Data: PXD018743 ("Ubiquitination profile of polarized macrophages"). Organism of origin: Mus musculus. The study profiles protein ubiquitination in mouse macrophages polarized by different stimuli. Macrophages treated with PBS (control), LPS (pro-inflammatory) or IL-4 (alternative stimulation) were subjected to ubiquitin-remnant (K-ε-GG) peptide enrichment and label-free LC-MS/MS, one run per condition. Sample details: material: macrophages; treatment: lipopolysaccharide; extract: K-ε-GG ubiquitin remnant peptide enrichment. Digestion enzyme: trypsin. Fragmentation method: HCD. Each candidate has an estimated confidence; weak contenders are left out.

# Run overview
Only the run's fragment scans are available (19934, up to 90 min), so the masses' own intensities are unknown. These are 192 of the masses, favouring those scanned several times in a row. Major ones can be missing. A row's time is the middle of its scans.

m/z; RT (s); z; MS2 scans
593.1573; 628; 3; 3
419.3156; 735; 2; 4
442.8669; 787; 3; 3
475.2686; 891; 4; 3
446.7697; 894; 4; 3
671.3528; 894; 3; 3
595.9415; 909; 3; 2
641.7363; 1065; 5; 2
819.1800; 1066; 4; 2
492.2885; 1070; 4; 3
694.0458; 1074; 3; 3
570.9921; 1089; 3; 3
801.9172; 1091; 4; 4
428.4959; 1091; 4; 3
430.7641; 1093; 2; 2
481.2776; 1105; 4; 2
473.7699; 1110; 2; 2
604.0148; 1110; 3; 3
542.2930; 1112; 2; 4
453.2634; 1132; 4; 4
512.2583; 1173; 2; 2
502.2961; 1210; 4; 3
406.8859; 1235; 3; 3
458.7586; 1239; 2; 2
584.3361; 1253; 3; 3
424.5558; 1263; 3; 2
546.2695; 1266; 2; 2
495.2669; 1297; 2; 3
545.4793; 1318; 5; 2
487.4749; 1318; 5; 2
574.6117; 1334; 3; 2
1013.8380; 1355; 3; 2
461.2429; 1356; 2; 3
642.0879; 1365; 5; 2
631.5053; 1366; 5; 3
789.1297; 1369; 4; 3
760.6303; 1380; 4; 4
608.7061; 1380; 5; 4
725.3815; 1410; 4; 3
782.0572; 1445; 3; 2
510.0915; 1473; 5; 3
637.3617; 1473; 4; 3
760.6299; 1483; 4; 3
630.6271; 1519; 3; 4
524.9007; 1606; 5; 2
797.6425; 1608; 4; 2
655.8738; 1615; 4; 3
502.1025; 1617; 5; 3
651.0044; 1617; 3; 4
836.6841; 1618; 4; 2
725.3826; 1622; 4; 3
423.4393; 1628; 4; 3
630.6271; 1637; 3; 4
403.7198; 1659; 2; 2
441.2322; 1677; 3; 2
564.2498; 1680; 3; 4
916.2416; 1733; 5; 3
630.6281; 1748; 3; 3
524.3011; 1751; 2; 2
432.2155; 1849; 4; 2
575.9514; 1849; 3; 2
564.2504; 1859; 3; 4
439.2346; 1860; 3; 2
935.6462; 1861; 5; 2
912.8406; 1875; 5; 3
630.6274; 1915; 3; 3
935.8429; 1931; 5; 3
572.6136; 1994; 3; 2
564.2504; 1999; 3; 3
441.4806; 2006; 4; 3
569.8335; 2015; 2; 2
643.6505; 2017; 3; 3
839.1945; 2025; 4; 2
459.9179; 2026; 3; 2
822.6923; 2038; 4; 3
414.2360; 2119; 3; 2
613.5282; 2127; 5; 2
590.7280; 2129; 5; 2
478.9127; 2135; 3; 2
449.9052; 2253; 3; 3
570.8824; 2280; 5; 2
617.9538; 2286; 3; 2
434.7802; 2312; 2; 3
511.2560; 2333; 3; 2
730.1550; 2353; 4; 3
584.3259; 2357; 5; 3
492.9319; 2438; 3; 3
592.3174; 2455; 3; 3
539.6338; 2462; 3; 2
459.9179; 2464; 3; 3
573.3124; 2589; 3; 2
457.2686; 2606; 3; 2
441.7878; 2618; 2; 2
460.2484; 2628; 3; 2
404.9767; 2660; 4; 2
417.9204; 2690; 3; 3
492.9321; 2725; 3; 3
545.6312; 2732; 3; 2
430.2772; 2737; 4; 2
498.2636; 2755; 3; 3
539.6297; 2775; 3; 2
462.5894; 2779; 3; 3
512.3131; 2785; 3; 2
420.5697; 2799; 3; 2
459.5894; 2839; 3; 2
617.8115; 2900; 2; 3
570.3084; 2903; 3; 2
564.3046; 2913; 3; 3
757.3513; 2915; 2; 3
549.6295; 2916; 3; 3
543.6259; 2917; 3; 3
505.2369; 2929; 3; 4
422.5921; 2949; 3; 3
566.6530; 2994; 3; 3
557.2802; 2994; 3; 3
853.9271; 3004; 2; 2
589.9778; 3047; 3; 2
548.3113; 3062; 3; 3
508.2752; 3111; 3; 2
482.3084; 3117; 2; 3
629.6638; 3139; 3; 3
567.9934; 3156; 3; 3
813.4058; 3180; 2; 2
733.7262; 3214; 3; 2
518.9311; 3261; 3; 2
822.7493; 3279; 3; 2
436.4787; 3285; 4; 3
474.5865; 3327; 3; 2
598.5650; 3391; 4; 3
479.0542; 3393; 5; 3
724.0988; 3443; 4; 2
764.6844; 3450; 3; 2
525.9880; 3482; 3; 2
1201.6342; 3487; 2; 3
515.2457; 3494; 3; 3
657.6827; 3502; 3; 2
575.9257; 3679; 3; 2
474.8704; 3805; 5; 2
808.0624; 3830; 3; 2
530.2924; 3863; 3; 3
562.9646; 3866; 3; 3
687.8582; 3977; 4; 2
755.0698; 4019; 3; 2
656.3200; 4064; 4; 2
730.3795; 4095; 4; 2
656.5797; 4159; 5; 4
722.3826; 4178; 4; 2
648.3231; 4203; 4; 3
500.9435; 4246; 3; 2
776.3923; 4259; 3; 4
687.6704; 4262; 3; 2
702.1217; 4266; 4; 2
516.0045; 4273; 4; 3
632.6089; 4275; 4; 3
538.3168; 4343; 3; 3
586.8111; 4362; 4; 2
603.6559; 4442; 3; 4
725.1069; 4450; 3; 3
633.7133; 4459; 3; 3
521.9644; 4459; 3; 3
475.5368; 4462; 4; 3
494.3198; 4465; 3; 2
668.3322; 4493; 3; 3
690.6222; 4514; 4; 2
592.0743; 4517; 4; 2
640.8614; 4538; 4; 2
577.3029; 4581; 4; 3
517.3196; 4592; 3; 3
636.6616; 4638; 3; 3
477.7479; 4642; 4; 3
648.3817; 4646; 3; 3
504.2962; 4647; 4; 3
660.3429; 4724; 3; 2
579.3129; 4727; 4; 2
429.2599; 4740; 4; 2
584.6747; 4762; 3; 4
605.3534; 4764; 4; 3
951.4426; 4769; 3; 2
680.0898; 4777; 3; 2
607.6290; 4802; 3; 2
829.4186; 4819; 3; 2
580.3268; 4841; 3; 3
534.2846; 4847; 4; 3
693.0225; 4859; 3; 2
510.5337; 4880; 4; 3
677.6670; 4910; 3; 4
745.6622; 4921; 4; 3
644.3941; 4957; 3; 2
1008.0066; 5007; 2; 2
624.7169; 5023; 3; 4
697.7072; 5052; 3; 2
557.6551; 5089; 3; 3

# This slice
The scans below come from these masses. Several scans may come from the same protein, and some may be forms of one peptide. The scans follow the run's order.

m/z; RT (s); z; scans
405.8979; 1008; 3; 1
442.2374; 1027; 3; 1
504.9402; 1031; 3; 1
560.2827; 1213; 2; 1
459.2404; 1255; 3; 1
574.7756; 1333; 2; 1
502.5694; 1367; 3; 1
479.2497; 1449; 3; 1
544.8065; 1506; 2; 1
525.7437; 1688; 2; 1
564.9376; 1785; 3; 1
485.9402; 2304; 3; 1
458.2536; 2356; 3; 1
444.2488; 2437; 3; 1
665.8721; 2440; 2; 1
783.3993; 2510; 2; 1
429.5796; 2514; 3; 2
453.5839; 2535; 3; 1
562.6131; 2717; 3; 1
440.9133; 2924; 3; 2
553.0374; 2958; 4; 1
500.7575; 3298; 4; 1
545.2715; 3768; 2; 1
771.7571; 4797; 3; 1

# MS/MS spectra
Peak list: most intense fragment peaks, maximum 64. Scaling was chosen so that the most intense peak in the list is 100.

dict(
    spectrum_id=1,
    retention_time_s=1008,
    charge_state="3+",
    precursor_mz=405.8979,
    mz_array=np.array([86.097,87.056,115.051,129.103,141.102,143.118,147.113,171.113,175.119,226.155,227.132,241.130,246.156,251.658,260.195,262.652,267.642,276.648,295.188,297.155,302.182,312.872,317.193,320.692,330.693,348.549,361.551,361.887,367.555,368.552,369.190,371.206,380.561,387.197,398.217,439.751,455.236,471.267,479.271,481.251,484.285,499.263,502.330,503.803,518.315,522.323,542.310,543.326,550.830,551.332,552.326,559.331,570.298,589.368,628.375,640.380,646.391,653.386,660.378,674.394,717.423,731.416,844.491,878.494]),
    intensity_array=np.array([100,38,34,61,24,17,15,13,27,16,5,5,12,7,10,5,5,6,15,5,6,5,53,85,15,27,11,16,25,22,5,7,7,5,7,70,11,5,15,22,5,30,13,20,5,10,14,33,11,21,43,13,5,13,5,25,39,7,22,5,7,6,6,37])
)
Peaks accounted for: [(147.113, "y1 +K"), (260.195, "y2 +I"), (502.330, "y3 +K[GG]"), (589.368, "y4 +S"), (295.188, "y4++"), (646.391, "y5 +G"), (717.423, "y6 +A"), (398.217, "b4"), (499.263, "b5 +T"), (570.298, "b6 +A"), (129.103, "y1-H2O"), (628.375, "y5-H2O"), (481.251, "b5-H2O"), (241.130, "b5-H2O++"), (276.648, "b6-H2O++"), (471.267, "a5"), (369.190, "GSK[GG]-H2O internal"), (387.197, "GSK[GG] internal"), (86.097, "Imm-L/I")]
Best candidate: GRPSTAGSK[GG]IK [99%]

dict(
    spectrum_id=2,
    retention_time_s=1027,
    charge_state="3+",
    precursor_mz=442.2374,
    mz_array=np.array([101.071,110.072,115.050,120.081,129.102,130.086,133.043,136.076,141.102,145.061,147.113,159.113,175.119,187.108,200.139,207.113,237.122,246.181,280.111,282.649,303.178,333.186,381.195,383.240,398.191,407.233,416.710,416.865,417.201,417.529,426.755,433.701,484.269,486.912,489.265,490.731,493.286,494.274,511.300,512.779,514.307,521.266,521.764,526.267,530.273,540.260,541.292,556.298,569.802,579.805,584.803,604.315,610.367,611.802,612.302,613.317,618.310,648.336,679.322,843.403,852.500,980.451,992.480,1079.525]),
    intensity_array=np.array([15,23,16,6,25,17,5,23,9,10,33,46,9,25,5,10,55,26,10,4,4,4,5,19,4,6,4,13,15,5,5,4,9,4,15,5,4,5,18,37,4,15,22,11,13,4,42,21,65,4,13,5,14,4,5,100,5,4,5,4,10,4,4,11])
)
Peaks accounted for: [(147.113, "y1 +K"), (246.181, "y2 +V"), (383.240, "y3 +H"), (511.300, "y4 +Q"), (610.367, "y5 +V"), (852.500, "y6 +K[GG]"), (426.755, "y6++"), (484.269, "y7++ +D"), (512.779, "y8++ +G"), (541.292, "y9++ +G"), (569.802, "y10++ +G"), (613.317, "y11++ +S"), (187.108, "b2 +VS"), (1079.525, "b10"), (540.260, "b10++"), (129.102, "y1-H2O"), (130.086, "y1-NH3"), (493.286, "y4-H2O"), (494.274, "y4-NH3"), (604.315, "y11-H2O++"), (159.113, "a2"), (115.050, "GG internal"), (145.061, "SG internal"), (101.071, "Imm-Q"), (110.072, "Imm-H")]
Best candidate: VSGGGDK[GG]VQHVK [99%]

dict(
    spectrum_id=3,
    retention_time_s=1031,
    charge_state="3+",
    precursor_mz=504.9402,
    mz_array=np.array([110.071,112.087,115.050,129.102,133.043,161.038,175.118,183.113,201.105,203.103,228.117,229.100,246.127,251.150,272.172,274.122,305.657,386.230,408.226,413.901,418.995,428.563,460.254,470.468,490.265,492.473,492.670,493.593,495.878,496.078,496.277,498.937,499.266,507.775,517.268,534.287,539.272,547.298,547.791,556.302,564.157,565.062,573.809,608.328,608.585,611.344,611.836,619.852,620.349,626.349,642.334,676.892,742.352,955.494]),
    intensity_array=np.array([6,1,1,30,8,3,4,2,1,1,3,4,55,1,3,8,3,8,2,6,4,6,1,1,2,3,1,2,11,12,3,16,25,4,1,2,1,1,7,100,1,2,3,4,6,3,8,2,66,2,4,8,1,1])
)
Peaks accounted for: [(175.118, "y1 +R"), (272.172, "y2 +P"), (386.230, "y5++ +TK[GG]R"), (507.775, "y7++ +NE"), (556.302, "y8++ +P"), (620.349, "y9++ +K"), (413.901, "y9+++"), (676.892, "y10++ +I"), (274.122, "b2 +C[Carbamidomethyl]I"), (499.266, "b4 +KP"), (742.352, "b6 +NE"), (547.298, "y8-H2O++"), (547.791, "y8-NH3++"), (611.344, "y9-H2O++"), (611.836, "y9-NH3++"), (133.043, "a1"), (246.127, "a2"), (498.937, "precursor-H2O+++"), (112.087, "Imm-R-NH3")]
Best candidate: C[Carbamidomethyl]IKPNETK[GG]RPR [99%]

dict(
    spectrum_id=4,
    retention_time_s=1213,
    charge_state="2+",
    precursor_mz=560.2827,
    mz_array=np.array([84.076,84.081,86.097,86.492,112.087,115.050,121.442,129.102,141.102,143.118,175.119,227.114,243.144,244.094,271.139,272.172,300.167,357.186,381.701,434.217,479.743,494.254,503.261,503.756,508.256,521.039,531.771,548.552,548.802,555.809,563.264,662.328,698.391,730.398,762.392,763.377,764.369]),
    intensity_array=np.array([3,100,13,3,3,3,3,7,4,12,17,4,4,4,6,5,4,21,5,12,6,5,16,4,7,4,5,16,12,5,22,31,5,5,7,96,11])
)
Peaks accounted for: [(175.119, "y1 +R"), (434.217, "y3 +C[Carbamidomethyl]V"), (563.264, "y4 +E"), (662.328, "y5 +V"), (763.377, "y6 +T"), (503.261, "y7++ +K[GG]"), (357.186, "b2 +NK[GG]"), (494.254, "y7-H2O++"), (112.087, "Imm-R-NH3")]
Best candidate: NK[GG]TVEC[Carbamidomethyl]VR [99%]

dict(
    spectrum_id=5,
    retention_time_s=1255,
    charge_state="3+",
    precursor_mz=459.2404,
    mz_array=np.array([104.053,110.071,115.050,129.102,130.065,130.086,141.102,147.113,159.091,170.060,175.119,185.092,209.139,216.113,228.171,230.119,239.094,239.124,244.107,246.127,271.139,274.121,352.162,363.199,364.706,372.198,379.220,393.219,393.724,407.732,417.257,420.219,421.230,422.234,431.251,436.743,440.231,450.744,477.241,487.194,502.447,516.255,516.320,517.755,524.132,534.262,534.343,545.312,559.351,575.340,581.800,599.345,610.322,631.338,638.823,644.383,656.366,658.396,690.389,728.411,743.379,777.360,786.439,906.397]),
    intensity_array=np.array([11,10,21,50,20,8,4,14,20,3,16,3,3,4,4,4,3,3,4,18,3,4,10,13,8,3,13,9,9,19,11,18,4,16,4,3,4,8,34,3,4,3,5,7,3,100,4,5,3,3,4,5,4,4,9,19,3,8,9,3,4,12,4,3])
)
Peaks accounted for: [(175.119, "y1 +R"), (363.199, "y3 +ST"), (420.219, "y4 +G"), (477.241, "y5 +G"), (239.124, "y5++"), (534.262, "y6 +G"), (777.360, "y8 +GW"), (906.397, "y9 +E"), (638.823, "y11++ +KK[GG]"), (228.171, "b2 +VK"), (599.345, "b4 +K[GG]E"), (656.366, "b5 +G"), (230.119, "y5-H2O++"), (516.255, "y6-H2O"), (352.162, "y7-NH3++"), (159.091, "Imm-W")]
Best candidate: VKK[GG]EGWGGGSTR [50%]; VK[GG]KEGWGGGSTR [50%]

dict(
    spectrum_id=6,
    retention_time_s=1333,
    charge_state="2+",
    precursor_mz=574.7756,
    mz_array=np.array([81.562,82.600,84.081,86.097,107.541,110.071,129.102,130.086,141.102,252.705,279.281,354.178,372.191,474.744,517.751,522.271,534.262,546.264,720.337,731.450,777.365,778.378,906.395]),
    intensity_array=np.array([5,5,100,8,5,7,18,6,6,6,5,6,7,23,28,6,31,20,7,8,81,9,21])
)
Peaks accounted for: [(534.262, "y6"), (720.337, "y7 +W"), (777.365, "y8 +G"), (906.395, "y9 +E"), (372.191, "b2 +K[GG]E"), (354.178, "b2-H2O")]
Best candidate: K[GG]EGWGGGSTR [90%]

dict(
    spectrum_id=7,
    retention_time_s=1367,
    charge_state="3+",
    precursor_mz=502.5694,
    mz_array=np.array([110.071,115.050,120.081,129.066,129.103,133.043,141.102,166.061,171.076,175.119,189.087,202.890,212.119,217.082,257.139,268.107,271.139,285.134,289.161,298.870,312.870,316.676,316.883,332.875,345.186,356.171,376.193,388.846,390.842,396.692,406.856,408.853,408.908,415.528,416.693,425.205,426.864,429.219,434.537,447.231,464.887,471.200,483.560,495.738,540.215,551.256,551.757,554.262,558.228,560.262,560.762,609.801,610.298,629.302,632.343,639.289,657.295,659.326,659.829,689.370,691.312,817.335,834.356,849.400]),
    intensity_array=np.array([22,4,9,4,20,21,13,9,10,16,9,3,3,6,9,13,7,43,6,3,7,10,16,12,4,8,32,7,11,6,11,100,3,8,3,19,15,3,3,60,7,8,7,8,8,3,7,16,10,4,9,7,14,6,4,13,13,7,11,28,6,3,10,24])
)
Peaks accounted for: [(175.119, "y1 +R"), (289.161, "y2 +N"), (376.193, "y3 +S"), (447.231, "y4 +A"), (689.370, "y5 +K[GG]"), (345.186, "y5++"), (849.400, "y6 +C[Carbamidomethyl]"), (425.205, "y6++"), (285.134, "b2 +FH"), (356.171, "b3 +A"), (471.200, "b4 +D"), (558.228, "b5 +S"), (657.295, "b6 +V"), (817.335, "b7 +C[Carbamidomethyl]"), (429.219, "y4-H2O"), (416.693, "y6-NH3++"), (540.215, "b5-H2O"), (639.289, "b6-H2O"), (257.139, "a2"), (629.302, "a6"), (110.071, "Imm-H"), (120.081, "Imm-F"), (133.043, "Imm-C(cam)")]
Best candidate: FHADSVC[Carbamidomethyl]K[GG]ASNR [99%]

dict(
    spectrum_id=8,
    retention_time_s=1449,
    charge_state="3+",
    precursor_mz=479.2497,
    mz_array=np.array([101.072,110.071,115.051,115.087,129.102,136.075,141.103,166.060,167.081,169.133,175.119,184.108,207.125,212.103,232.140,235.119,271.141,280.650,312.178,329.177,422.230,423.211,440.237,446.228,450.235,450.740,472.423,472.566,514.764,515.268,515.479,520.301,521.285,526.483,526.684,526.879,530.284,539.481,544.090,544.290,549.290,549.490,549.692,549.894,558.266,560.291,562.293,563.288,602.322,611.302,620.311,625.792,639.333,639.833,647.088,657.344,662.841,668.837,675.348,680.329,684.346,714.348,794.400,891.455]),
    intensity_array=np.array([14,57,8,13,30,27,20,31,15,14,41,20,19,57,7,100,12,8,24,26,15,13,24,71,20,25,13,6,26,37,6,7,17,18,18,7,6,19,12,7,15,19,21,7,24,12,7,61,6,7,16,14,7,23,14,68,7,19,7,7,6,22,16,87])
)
Peaks accounted for: [(175.119, "y1 +R"), (560.291, "y4 +HFT"), (280.650, "y4++"), (657.344, "y5 +P"), (329.177, "y5++"), (794.400, "y6 +H"), (891.455, "y7 +P"), (446.228, "y7++"), (514.764, "y8++ +H"), (563.288, "y9++ +P"), (620.311, "y10++ +N"), (668.837, "y11++ +P"), (639.333, "y5-H2O"), (611.302, "y10-H2O++"), (169.133, "a2"), (680.329, "PNPHPH internal"), (110.071, "Imm-H")]
Best candidate: VPNPHPHPHFTR [99%]

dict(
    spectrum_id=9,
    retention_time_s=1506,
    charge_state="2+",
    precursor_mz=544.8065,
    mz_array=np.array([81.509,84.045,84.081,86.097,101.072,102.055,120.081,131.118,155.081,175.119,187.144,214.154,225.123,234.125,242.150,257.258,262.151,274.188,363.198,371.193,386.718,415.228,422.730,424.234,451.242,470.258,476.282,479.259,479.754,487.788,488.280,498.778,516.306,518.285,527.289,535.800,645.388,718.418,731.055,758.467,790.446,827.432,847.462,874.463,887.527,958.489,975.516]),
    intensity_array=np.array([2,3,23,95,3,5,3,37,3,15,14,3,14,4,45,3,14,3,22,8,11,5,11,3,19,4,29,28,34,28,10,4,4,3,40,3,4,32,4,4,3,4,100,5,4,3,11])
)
Peaks accounted for: [(175.119, "y1 +R"), (262.151, "y2 +S"), (363.198, "y3 +T"), (476.282, "y4 +L"), (718.418, "y5 +K[GG]"), (847.462, "y6 +E"), (424.234, "y6++"), (975.516, "y7 +Q"), (242.150, "b2 +LQ"), (371.193, "b3 +E"), (415.228, "y6-H2O++"), (958.489, "y7-NH3"), (479.259, "y7-H2O++"), (479.754, "y7-NH3++"), (225.123, "b2-NH3"), (214.154, "a2"), (535.800, "precursor-H2O++"), (84.045, "Imm-E-H2O"), (86.097, "Imm-L/I"), (101.072, "Imm-Q"), (102.055, "Imm-E")]
Best candidate: LQEK[GG]LTSR [99%]

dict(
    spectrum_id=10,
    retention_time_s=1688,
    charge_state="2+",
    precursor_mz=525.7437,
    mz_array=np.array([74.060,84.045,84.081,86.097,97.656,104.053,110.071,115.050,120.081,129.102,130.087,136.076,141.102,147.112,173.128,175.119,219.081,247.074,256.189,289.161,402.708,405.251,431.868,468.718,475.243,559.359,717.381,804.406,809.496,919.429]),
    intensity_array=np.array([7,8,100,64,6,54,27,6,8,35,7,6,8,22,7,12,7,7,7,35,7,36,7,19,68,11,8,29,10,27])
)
Peaks accounted for: [(175.119, "y1 +R"), (289.161, "y3 +GG"), (475.243, "y4 +W"), (717.381, "y5 +K[GG]"), (804.406, "y6 +S"), (402.708, "y6++"), (919.429, "y7 +D"), (247.074, "b2 +MD"), (219.081, "a2"), (104.053, "Imm-M")]
Best candidate: MDSK[GG]WGGR [98%]

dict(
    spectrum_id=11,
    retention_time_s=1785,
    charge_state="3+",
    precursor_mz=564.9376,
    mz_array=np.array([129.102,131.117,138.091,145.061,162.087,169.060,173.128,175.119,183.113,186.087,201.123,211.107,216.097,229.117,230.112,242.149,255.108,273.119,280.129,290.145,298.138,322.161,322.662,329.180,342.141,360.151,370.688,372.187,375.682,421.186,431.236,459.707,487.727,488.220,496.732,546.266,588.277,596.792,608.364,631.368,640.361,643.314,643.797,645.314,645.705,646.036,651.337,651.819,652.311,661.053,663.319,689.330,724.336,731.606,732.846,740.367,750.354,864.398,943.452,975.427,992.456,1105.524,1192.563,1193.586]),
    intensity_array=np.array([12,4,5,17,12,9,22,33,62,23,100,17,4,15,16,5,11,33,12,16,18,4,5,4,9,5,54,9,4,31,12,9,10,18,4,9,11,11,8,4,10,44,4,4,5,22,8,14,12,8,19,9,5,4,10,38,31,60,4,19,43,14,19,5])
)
Peaks accounted for: [(175.119, "y1 +R"), (290.145, "y2 +D"), (421.186, "y3 +M"), (663.319, "y4 +K[GG]"), (750.354, "y5 +S"), (375.682, "y5++"), (864.398, "y6 +N"), (992.456, "y7 +Q"), (496.732, "y7++"), (1192.563, "y9 +SL"), (596.792, "y9++"), (689.330, "y11++ +GQ"), (732.846, "y12++ +S"), (229.117, "b2 +EV"), (943.452, "b9"), (273.119, "y2-NH3"), (645.314, "y4-H2O"), (975.427, "y7-NH3"), (487.727, "y7-H2O++"), (488.220, "y7-NH3++"), (588.277, "y9-NH3++"), (651.819, "y10-H2O++"), (652.311, "y10-NH3++"), (724.336, "y12-NH3++"), (211.107, "b2-H2O"), (298.138, "b3-H2O"), (201.123, "a2"), (145.061, "SG internal"), (186.087, "GQ internal"), (216.097, "QS internal"), (242.149, "LQ internal"), (329.180, "QSL internal"), (360.151, "SGQS internal"), (372.187, "VSGQ internal")]
Best candidate: EVSGQSLQNSK[GG]MDR [99%]

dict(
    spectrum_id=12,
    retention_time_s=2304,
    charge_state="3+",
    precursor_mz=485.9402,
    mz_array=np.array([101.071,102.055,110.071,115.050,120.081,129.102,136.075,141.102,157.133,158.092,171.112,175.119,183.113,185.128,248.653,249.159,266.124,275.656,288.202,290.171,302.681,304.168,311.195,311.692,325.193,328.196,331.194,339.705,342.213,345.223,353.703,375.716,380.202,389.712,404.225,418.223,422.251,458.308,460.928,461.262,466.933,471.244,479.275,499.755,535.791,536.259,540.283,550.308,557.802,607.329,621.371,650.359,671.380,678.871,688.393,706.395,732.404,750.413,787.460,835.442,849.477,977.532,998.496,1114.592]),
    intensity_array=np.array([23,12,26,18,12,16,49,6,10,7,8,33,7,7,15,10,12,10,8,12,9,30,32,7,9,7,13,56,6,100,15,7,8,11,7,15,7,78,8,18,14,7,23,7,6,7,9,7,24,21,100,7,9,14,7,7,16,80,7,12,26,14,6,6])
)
Peaks accounted for: [(175.119, "y1 +R"), (288.202, "y2 +L"), (345.223, "y3 +G"), (458.308, "y4 +L"), (621.371, "y5 +Y"), (750.413, "y6 +E"), (849.477, "y7 +V"), (977.532, "y8 +Q"), (1114.592, "y9 +H"), (557.802, "y9++"), (678.871, "y10++ +K[GG]"), (342.213, "b2 +VK[GG]"), (479.275, "b3 +H"), (607.329, "b4 +Q"), (304.168, "b4++"), (706.395, "b5 +V"), (353.703, "b5++"), (835.442, "b6 +E"), (418.223, "b6++"), (998.496, "b7 +Y"), (499.755, "b7++"), (158.092, "y1-NH3"), (328.196, "y3-NH3"), (732.404, "y6-H2O"), (461.262, "b3-H2O"), (688.393, "b5-H2O"), (171.112, "LG internal"), (266.124, "HQ internal"), (380.202, "K[GG]H internal"), (101.071, "Imm-Q"), (102.055, "Imm-E"), (110.071, "Imm-H"), (136.075, "Imm-Y")]
Best candidate: VK[GG]HQVEYLGLR [99%]

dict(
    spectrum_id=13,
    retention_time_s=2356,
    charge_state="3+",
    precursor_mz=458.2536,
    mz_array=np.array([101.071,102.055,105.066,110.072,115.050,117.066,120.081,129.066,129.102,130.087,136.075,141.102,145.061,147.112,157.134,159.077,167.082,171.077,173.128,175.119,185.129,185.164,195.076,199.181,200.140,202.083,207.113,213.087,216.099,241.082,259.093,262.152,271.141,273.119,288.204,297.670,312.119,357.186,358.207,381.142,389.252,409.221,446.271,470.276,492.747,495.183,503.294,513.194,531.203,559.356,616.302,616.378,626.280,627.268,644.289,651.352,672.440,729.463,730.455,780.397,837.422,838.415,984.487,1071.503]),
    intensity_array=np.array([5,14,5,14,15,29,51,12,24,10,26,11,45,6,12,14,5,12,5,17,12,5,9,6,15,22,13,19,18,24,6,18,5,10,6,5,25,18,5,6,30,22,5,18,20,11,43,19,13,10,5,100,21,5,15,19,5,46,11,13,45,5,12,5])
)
Peaks accounted for: [(147.112, "y1 +K"), (389.252, "y2 +K[GG]"), (503.294, "y3 +N"), (616.378, "y4 +L"), (729.463, "y5 +L"), (259.093, "b2 +EE"), (531.203, "b5 +ASN"), (644.289, "b6 +I"), (984.487, "b9 +LLN"), (129.102, "y1-H2O"), (130.087, "y1-NH3"), (241.082, "b2-H2O"), (312.119, "b3-H2O"), (513.194, "b5-H2O"), (626.280, "b6-H2O"), (627.268, "b6-NH3"), (102.055, "a1"), (273.119, "ASN internal"), (470.276, "LNK[GG] internal")]
Best candidate: EEASNILLNK[GG]K [99%]

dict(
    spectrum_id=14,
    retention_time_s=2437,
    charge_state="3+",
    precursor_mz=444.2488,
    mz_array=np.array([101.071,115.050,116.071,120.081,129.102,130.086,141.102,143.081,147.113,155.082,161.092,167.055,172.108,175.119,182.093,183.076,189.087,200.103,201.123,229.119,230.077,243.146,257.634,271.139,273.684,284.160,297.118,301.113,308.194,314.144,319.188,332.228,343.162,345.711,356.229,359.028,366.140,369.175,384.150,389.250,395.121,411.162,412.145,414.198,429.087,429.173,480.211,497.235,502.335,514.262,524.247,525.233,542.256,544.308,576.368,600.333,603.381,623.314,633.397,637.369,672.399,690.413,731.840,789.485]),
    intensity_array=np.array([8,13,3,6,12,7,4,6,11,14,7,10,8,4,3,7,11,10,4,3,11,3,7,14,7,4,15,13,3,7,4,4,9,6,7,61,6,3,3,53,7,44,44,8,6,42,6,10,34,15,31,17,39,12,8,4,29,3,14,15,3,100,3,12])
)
Peaks accounted for: [(147.113, "y1 +K"), (389.250, "y2 +K[GG]"), (502.335, "y3 +L"), (603.381, "y4 +T"), (690.413, "y5 +S"), (345.711, "y5++"), (789.485, "y6 +V"), (200.103, "b2 +QA"), (314.144, "b3 +N"), (429.173, "b4 +D"), (542.256, "b5 +L"), (129.102, "y1-H2O"), (130.086, "y1-NH3"), (672.399, "y5-H2O"), (182.093, "b2-H2O"), (183.076, "b2-NH3"), (297.118, "b3-NH3"), (411.162, "b4-H2O"), (412.145, "b4-NH3"), (524.247, "b5-H2O"), (525.233, "b5-NH3"), (623.314, "b6-H2O"), (101.071, "a1"), (172.108, "a2"), (514.262, "a5"), (161.092, "ST-CO internal"), (189.087, "ST internal"), (201.123, "DL-CO internal"), (229.119, "DL internal"), (230.077, "ND internal"), (301.113, "AND internal"), (343.162, "NDL internal"), (356.229, "LK[GG] internal"), (414.198, "ANDL internal"), (544.308, "STLK[GG] internal")]
Best candidate: QANDLVSTLK[GG]K [99%]

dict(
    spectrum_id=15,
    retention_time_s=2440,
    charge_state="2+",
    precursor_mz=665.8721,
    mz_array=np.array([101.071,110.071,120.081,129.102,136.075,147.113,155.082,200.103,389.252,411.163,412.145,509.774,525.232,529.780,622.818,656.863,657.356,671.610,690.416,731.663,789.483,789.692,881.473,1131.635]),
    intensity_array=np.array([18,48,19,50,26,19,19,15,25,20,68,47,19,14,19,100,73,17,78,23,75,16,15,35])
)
The same neutral mass as scan 14, in a different charge state and at about the same time. Shared peaks include that scan's b2, y1, y2, y5 and y6.
Peaks accounted for: [(147.113, "y1 +K"), (389.252, "y2 +K[GG]"), (690.416, "y5 +STL"), (789.483, "y6 +V"), (1131.635, "y9 +NDL"), (200.103, "b2 +QA"), (129.102, "y1-H2O"), (411.163, "b4-H2O"), (412.145, "b4-NH3"), (525.232, "b5-NH3"), (101.071, "a1"), (656.863, "precursor-H2O++"), (657.356, "precursor-NH3++")]
Best candidate: QANDLVSTLK[GG]K [98%]

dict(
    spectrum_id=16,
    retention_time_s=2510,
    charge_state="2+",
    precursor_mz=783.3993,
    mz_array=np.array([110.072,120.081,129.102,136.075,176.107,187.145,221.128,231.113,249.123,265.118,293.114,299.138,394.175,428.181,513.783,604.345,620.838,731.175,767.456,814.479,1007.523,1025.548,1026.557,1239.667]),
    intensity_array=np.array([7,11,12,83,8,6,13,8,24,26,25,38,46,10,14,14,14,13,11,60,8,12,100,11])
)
Peaks accounted for: [(767.456, "y5"), (1025.548, "y7 +EE"), (1239.667, "y9 +TL"), (428.181, "b3 +YYT"), (129.102, "y1-H2O"), (1007.523, "y7-H2O"), (299.138, "a2"), (110.072, "Imm-H"), (136.075, "Imm-Y")]
Best candidate: YYTLEEIQK[GG]HK [90%]

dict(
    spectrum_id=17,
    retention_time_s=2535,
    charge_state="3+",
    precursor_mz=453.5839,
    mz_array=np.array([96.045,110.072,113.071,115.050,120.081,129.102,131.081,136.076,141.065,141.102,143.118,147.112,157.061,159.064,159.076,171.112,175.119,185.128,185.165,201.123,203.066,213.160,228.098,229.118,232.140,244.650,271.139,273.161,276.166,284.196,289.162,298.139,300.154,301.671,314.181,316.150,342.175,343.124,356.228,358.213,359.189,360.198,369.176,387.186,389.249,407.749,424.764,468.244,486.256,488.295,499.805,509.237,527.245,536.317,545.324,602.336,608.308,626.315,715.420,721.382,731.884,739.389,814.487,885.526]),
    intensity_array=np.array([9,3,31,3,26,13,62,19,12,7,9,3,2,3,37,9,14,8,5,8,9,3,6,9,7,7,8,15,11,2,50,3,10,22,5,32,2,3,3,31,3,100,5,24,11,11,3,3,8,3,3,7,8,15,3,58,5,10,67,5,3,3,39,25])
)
Peaks accounted for: [(175.119, "y1 +R"), (232.140, "y2 +G"), (289.162, "y3 +G"), (360.198, "y4 +A"), (602.336, "y5 +K[GG]"), (301.671, "y5++"), (715.420, "y6 +L"), (358.213, "y6++"), (814.487, "y7 +V"), (407.749, "y7++"), (885.526, "y8 +A"), (499.805, "y9++ +L"), (159.076, "b2 +GT"), (141.065, "b2-H2O"), (228.098, "b3-H2O"), (343.124, "b4-H2O"), (527.245, "b6-H2O"), (626.315, "b7-H2O"), (131.081, "a2"), (115.050, "GG internal"), (143.118, "AV-CO internal"), (171.112, "AV internal"), (185.128, "LA internal"), (185.165, "VL-CO internal"), (201.123, "DL-CO internal"), (203.066, "SD internal"), (213.160, "VL internal"), (229.118, "DL internal"), (284.196, "LAV internal"), (298.139, "SDL-H2O internal"), (300.154, "DLA internal"), (314.181, "K[GG]A internal"), (316.150, "SDL internal"), (356.228, "LK[GG] internal"), (387.186, "SDLA internal")]
Best candidate: GTSDLAVLK[GG]AGGR [99%]

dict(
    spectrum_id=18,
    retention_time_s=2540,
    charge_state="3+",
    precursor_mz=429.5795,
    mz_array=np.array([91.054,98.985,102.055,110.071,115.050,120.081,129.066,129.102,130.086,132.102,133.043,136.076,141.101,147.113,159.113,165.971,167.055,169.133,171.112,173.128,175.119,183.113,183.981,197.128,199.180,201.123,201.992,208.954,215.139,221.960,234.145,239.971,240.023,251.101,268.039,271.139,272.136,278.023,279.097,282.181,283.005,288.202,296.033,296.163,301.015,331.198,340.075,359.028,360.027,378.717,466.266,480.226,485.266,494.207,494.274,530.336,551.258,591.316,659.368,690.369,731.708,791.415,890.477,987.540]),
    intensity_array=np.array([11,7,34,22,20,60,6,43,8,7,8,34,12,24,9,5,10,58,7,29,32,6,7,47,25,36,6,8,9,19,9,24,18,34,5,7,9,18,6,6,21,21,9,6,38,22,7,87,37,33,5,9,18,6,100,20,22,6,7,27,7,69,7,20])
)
Peaks accounted for: [(175.119, "y1 +R"), (288.202, "y2 +I"), (530.336, "y3 +K[GG]"), (690.369, "y4 +C[Carbamidomethyl]"), (791.415, "y5 +T"), (890.477, "y6 +V"), (987.540, "y7 +P"), (494.274, "y7++"), (201.123, "b2 +LS"), (485.266, "y7-H2O++"), (183.113, "b2-H2O"), (282.181, "b3-H2O"), (173.128, "a2"), (133.043, "Imm-C(cam)")]
Best candidate: LSVPVTC[Carbamidomethyl]K[GG]IR [99%]

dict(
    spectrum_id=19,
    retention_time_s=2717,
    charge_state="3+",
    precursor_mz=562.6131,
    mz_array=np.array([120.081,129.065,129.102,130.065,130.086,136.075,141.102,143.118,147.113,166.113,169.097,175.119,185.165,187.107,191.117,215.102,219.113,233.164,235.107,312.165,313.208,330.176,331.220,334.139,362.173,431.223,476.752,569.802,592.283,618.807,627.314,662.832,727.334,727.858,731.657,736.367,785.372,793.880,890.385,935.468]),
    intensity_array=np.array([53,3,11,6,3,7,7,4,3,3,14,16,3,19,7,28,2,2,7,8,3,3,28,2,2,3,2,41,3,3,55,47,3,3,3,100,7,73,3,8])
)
Peaks accounted for: [(175.119, "y1 +R"), (331.220, "y2 +R"), (166.113, "y2++"), (476.752, "y6++"), (569.802, "y8++ +SV"), (627.314, "y9++ +D"), (662.832, "y10++ +A"), (736.367, "y11++ +F"), (793.880, "y12++ +D"), (215.102, "b2 +VD"), (362.173, "b3 +F"), (313.208, "y2-H2O"), (592.283, "y4-NH3"), (935.468, "y6-NH3"), (618.807, "y9-NH3++"), (727.858, "y11-NH3++"), (785.372, "y12-NH3++"), (187.107, "a2"), (191.117, "FA-CO internal"), (219.113, "FA internal"), (334.139, "DFA internal"), (120.081, "Imm-F"), (136.075, "Imm-Y")]
Best candidate: VDFADSVTK[GG]YDRR [99%]

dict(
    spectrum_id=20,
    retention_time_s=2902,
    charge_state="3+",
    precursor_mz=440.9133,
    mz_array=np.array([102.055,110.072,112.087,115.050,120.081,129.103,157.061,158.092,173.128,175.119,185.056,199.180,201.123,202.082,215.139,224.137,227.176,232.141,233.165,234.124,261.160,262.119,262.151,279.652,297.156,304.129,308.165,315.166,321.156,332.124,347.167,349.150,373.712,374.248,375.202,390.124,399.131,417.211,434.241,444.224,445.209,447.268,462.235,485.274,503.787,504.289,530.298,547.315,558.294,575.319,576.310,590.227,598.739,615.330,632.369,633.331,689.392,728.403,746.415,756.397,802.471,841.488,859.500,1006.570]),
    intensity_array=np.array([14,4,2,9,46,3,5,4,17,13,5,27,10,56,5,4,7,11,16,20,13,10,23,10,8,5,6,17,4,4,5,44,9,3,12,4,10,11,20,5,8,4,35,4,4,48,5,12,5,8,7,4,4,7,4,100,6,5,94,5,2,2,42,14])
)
Peaks accounted for: [(175.119, "y1 +R"), (262.151, "y2 +S"), (504.289, "y3 +K[GG]"), (633.331, "y4 +E"), (746.415, "y5 +L"), (373.712, "y5++"), (859.500, "y6 +L"), (1006.570, "y7 +F"), (503.787, "y7++"), (201.123, "b2 +IS"), (315.166, "b3 +N"), (462.235, "b4 +F"), (575.319, "b5 +L"), (530.298, "b8++ +LEK[GG]"), (158.092, "y1-NH3"), (308.165, "y4-H2O++"), (728.403, "y5-H2O"), (841.488, "y6-H2O"), (297.156, "b3-H2O"), (444.224, "b4-H2O"), (445.209, "b4-NH3"), (558.294, "b5-NH3"), (173.128, "a2"), (434.241, "a4"), (199.180, "LL-CO internal"), (202.082, "SN internal"), (227.176, "LL internal"), (233.165, "FL-CO internal"), (234.124, "NF-CO internal"), (261.160, "FL internal"), (262.119, "NF internal"), (349.150, "SNF internal"), (375.202, "NFL internal"), (485.274, "LEK[GG] internal"), (102.055, "Imm-E"), (112.087, "Imm-R-NH3"), (120.081, "Imm-F")]
Best candidate: ISNFLLEK[GG]SR [99%]

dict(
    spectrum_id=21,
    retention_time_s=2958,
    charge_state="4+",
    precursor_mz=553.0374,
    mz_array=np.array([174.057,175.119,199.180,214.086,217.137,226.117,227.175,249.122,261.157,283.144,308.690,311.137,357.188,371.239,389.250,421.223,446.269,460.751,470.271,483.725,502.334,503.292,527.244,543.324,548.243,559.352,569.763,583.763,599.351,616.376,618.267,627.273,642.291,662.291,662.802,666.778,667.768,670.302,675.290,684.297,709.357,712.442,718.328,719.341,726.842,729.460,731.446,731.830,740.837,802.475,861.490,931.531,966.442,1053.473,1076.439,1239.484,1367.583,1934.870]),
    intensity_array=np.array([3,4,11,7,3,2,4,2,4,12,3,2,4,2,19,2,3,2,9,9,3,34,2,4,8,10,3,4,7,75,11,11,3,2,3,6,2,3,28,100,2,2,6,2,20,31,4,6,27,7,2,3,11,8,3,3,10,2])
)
Relative to scan 13, this peptide measures about 836.38 Da heavier. The peaks in common include scan 13's y2, y3, y4 and y5. Moved by the same mass: scan 13's b5 to 1367.583 (b11 here).
Peaks accounted for: [(389.250, "y2 +K[GG]K"), (503.292, "y3 +N"), (616.376, "y4 +L"), (308.690, "y4++"), (729.460, "y5 +L"), (966.442, "b7"), (483.725, "b7++"), (548.243, "b8++ +E"), (583.763, "b9++ +A"), (627.273, "b10++ +S"), (1367.583, "b11 +N"), (684.297, "b11++"), (740.837, "b12++ +I"), (371.239, "y2-H2O"), (599.351, "y4-NH3"), (712.442, "y5-NH3"), (618.267, "b10-H2O++"), (675.290, "b11-H2O++"), (731.830, "b12-H2O++"), (199.180, "IL-CO internal"), (227.175, "IL internal"), (357.188, "NK[GG] internal"), (470.271, "LNK[GG] internal")]
Best candidate: KYEEMREEASNILLNK[GG]K [90%]; KYEEMREEASNILLNKK[GG] [10%]

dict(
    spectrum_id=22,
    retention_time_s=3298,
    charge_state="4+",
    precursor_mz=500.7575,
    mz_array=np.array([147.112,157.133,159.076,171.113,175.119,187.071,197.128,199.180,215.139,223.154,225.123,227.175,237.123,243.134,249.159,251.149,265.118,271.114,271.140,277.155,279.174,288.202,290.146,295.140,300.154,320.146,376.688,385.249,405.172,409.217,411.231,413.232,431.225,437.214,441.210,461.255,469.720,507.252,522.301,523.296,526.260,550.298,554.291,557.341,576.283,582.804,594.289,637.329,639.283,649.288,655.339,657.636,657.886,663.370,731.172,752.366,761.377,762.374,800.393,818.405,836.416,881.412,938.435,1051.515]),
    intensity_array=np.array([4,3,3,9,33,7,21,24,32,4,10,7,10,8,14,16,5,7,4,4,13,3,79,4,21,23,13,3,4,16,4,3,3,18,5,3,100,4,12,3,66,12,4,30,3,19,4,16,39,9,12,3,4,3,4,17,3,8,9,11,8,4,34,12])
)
Peaks accounted for: [(175.119, "y1 +R"), (290.146, "y2 +D"), (405.172, "y3 +D"), (639.283, "y5 +HP"), (320.146, "y5++"), (752.366, "y6 +L"), (376.688, "y6++"), (881.412, "y7 +E"), (441.210, "y7++"), (938.435, "y8 +G"), (469.720, "y8++"), (1051.515, "y9 +I"), (526.260, "y9++"), (582.804, "y10++ +I"), (243.134, "b2 +EL"), (836.416, "b6"), (225.123, "b2-H2O"), (554.291, "b4-H2O"), (655.339, "b5-H2O"), (818.405, "b6-H2O"), (215.139, "a2"), (159.076, "GE-CO internal"), (171.113, "IG internal"), (187.071, "GE internal"), (199.180, "II-CO internal"), (223.154, "LH-CO internal"), (227.175, "II internal"), (237.123, "TY-CO internal"), (249.159, "YI-CO internal"), (251.149, "LH internal"), (265.118, "TY internal"), (277.155, "YI internal"), (300.154, "IGE internal"), (431.225, "SK[GG]T internal"), (437.214, "GELH internal"), (507.252, "K[GG]TY internal"), (594.289, "SK[GG]TY internal")]
Best candidate: ELSK[GG]TYIIGELHPDDR [99%]

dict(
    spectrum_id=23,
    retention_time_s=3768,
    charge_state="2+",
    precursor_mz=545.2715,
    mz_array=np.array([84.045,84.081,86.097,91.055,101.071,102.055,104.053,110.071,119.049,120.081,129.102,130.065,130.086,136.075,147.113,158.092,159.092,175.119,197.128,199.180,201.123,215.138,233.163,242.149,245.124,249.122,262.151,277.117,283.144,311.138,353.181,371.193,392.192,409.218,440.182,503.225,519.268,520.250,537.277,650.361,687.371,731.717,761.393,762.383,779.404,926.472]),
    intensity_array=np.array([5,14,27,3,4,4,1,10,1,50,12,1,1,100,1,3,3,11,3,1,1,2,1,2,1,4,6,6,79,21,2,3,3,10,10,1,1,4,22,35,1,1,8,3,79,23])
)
Peaks accounted for: [(175.119, "y1 +R"), (262.151, "y2 +S"), (409.218, "y3 +F"), (537.277, "y4 +Q"), (650.361, "y5 +I"), (779.404, "y6 +E"), (926.472, "y7 +F"), (311.138, "b2 +YF"), (440.182, "b3 +E"), (158.092, "y1-NH3"), (245.124, "y2-NH3"), (392.192, "y3-NH3"), (519.268, "y4-H2O"), (520.250, "y4-NH3"), (761.393, "y6-H2O"), (762.383, "y6-NH3"), (283.144, "a2"), (242.149, "IQ internal"), (249.122, "FE-CO internal"), (277.117, "FE internal"), (353.181, "EIQ-H2O internal"), (371.193, "EIQ internal"), (84.045, "Imm-E-H2O"), (86.097, "Imm-L/I"), (101.071, "Imm-Q"), (102.055, "Imm-E"), (120.081, "Imm-F"), (136.075, "Imm-Y")]
Best candidate: YFEIQFSR [99%]

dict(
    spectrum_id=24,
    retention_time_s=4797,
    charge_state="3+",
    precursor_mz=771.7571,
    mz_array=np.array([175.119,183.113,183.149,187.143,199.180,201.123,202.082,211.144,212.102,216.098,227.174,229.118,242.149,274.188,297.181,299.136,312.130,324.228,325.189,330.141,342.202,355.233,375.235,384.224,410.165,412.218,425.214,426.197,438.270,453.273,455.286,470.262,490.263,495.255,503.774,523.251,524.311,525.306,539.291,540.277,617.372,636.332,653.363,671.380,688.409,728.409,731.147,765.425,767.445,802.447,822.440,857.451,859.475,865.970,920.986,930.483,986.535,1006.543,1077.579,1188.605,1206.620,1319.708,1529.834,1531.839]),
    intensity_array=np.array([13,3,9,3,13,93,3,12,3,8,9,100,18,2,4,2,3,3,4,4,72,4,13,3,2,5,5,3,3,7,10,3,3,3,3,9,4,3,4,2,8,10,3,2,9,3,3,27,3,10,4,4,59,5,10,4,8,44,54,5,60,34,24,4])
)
Peaks accounted for: [(175.119, "y1 +R"), (274.188, "y2 +V"), (375.235, "y3 +T"), (617.372, "y4 +K[GG]"), (688.409, "y5 +A"), (802.447, "y6 +N"), (859.475, "y7 +G"), (1006.543, "y8 +F"), (503.774, "y8++"), (1077.579, "y9 +A"), (539.291, "y9++"), (1206.620, "y10 +E"), (1319.708, "y11 +L"), (1529.834, "y13 +PL"), (765.425, "y13++"), (822.440, "y14++ +N"), (865.970, "y15++ +S"), (986.535, "y17++ +LQ"), (229.118, "b2 +DI"), (342.202, "b3 +I"), (455.286, "b4 +L"), (671.380, "y5-NH3"), (1188.605, "y10-H2O"), (857.451, "y15-NH3++"), (920.986, "y16-H2O++"), (201.123, "a2"), (183.149, "PL-CO internal"), (199.180, "II-CO internal"), (202.082, "SN internal"), (211.144, "PL internal"), (212.102, "NP internal"), (216.098, "QS internal"), (227.174, "II internal"), (242.149, "LQ internal"), (299.136, "SNP internal"), (312.130, "QSN-H2O internal"), (324.228, "PLL internal"), (325.189, "NPL internal"), (330.141, "QSN internal"), (355.233, "ILQ internal"), (412.218, "SNPL internal"), (438.270, "NPLL internal"), (453.273, "PLLE internal"), (524.311, "PLLEA internal")]
Best candidate: DIILQSNPLLEAFGNAK[GG]TVR [99%]

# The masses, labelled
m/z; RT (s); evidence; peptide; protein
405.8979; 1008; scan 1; GRPSTAGSK[GG]IK; Myo1f
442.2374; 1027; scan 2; VSGGGDK[GG]VQHVK; Myo1f
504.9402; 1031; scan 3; C[Carbamidomethyl]IKPNETK[GG]RPR; Myo1f
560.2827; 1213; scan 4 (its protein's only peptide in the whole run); NK[GG]TVEC[Carbamidomethyl]VR; Comtd1 (rests on one peptide)
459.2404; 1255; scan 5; VKK[GG]EGWGGGSTR (site uncertain); a variant or close relative of Myo1f
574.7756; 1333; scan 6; K[GG]EGWGGGSTR; a variant or close relative of Myo1f
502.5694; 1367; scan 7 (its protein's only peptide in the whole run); FHADSVC[Carbamidomethyl]K[GG]ASNR; Dda1 (rests on one peptide)
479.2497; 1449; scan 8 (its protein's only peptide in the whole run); VPNPHPHPHFTR; Safb2 (rests on one peptide)
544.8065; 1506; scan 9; LQEK[GG]LTSR; Myo1f
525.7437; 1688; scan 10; MDSK[GG]WGGR; Myo1f
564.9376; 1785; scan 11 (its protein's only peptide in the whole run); EVSGQSLQNSK[GG]MDR; Sharpin (rests on one peptide)
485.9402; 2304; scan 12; VK[GG]HQVEYLGLR; Myo1f
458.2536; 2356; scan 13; EEASNILLNK[GG]K; Myo1f
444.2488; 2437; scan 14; QANDLVSTLK[GG]K; Myo1f
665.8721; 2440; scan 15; QANDLVSTLK[GG]K; Myo1f
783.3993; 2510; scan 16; YYTLEEIQK[GG]HK; Cyb5a
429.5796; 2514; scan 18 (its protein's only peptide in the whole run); LSVPVTC[Carbamidomethyl]K[GG]IR; Dus1l (rests on one peptide)
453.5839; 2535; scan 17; GTSDLAVLK[GG]AGGR; a variant or close relative of Myo1f
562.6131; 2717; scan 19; VDFADSVTK[GG]YDRR; Myo1f
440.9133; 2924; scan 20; ISNFLLEK[GG]SR; Myo1f (or a close relative)
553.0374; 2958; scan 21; KYEEMREEASNILLNK[GG]K (site uncertain); Myo1f
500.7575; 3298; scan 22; ELSK[GG]TYIIGELHPDDR; Cyb5a
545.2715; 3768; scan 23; YFEIQFSR; Myo1f
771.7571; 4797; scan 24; DIILQSNPLLEAFGNAK[GG]TVR; Myo1f (or a close relative)

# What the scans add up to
- Scans 1, 2, 3, 5, 6, 9, 10, 12, 13, 14, 15, 17, 19, 20, 21, 23 and 24: 16 peptides of Unconventional myosin-If (Myo1f, P70248) or of its close relatives.
- Scans 16 and 22: 2 peptides of Cytochrome b5 (Cyb5a, P56395). These scans cover residues 11-21 and 74-89 of its 134 residues.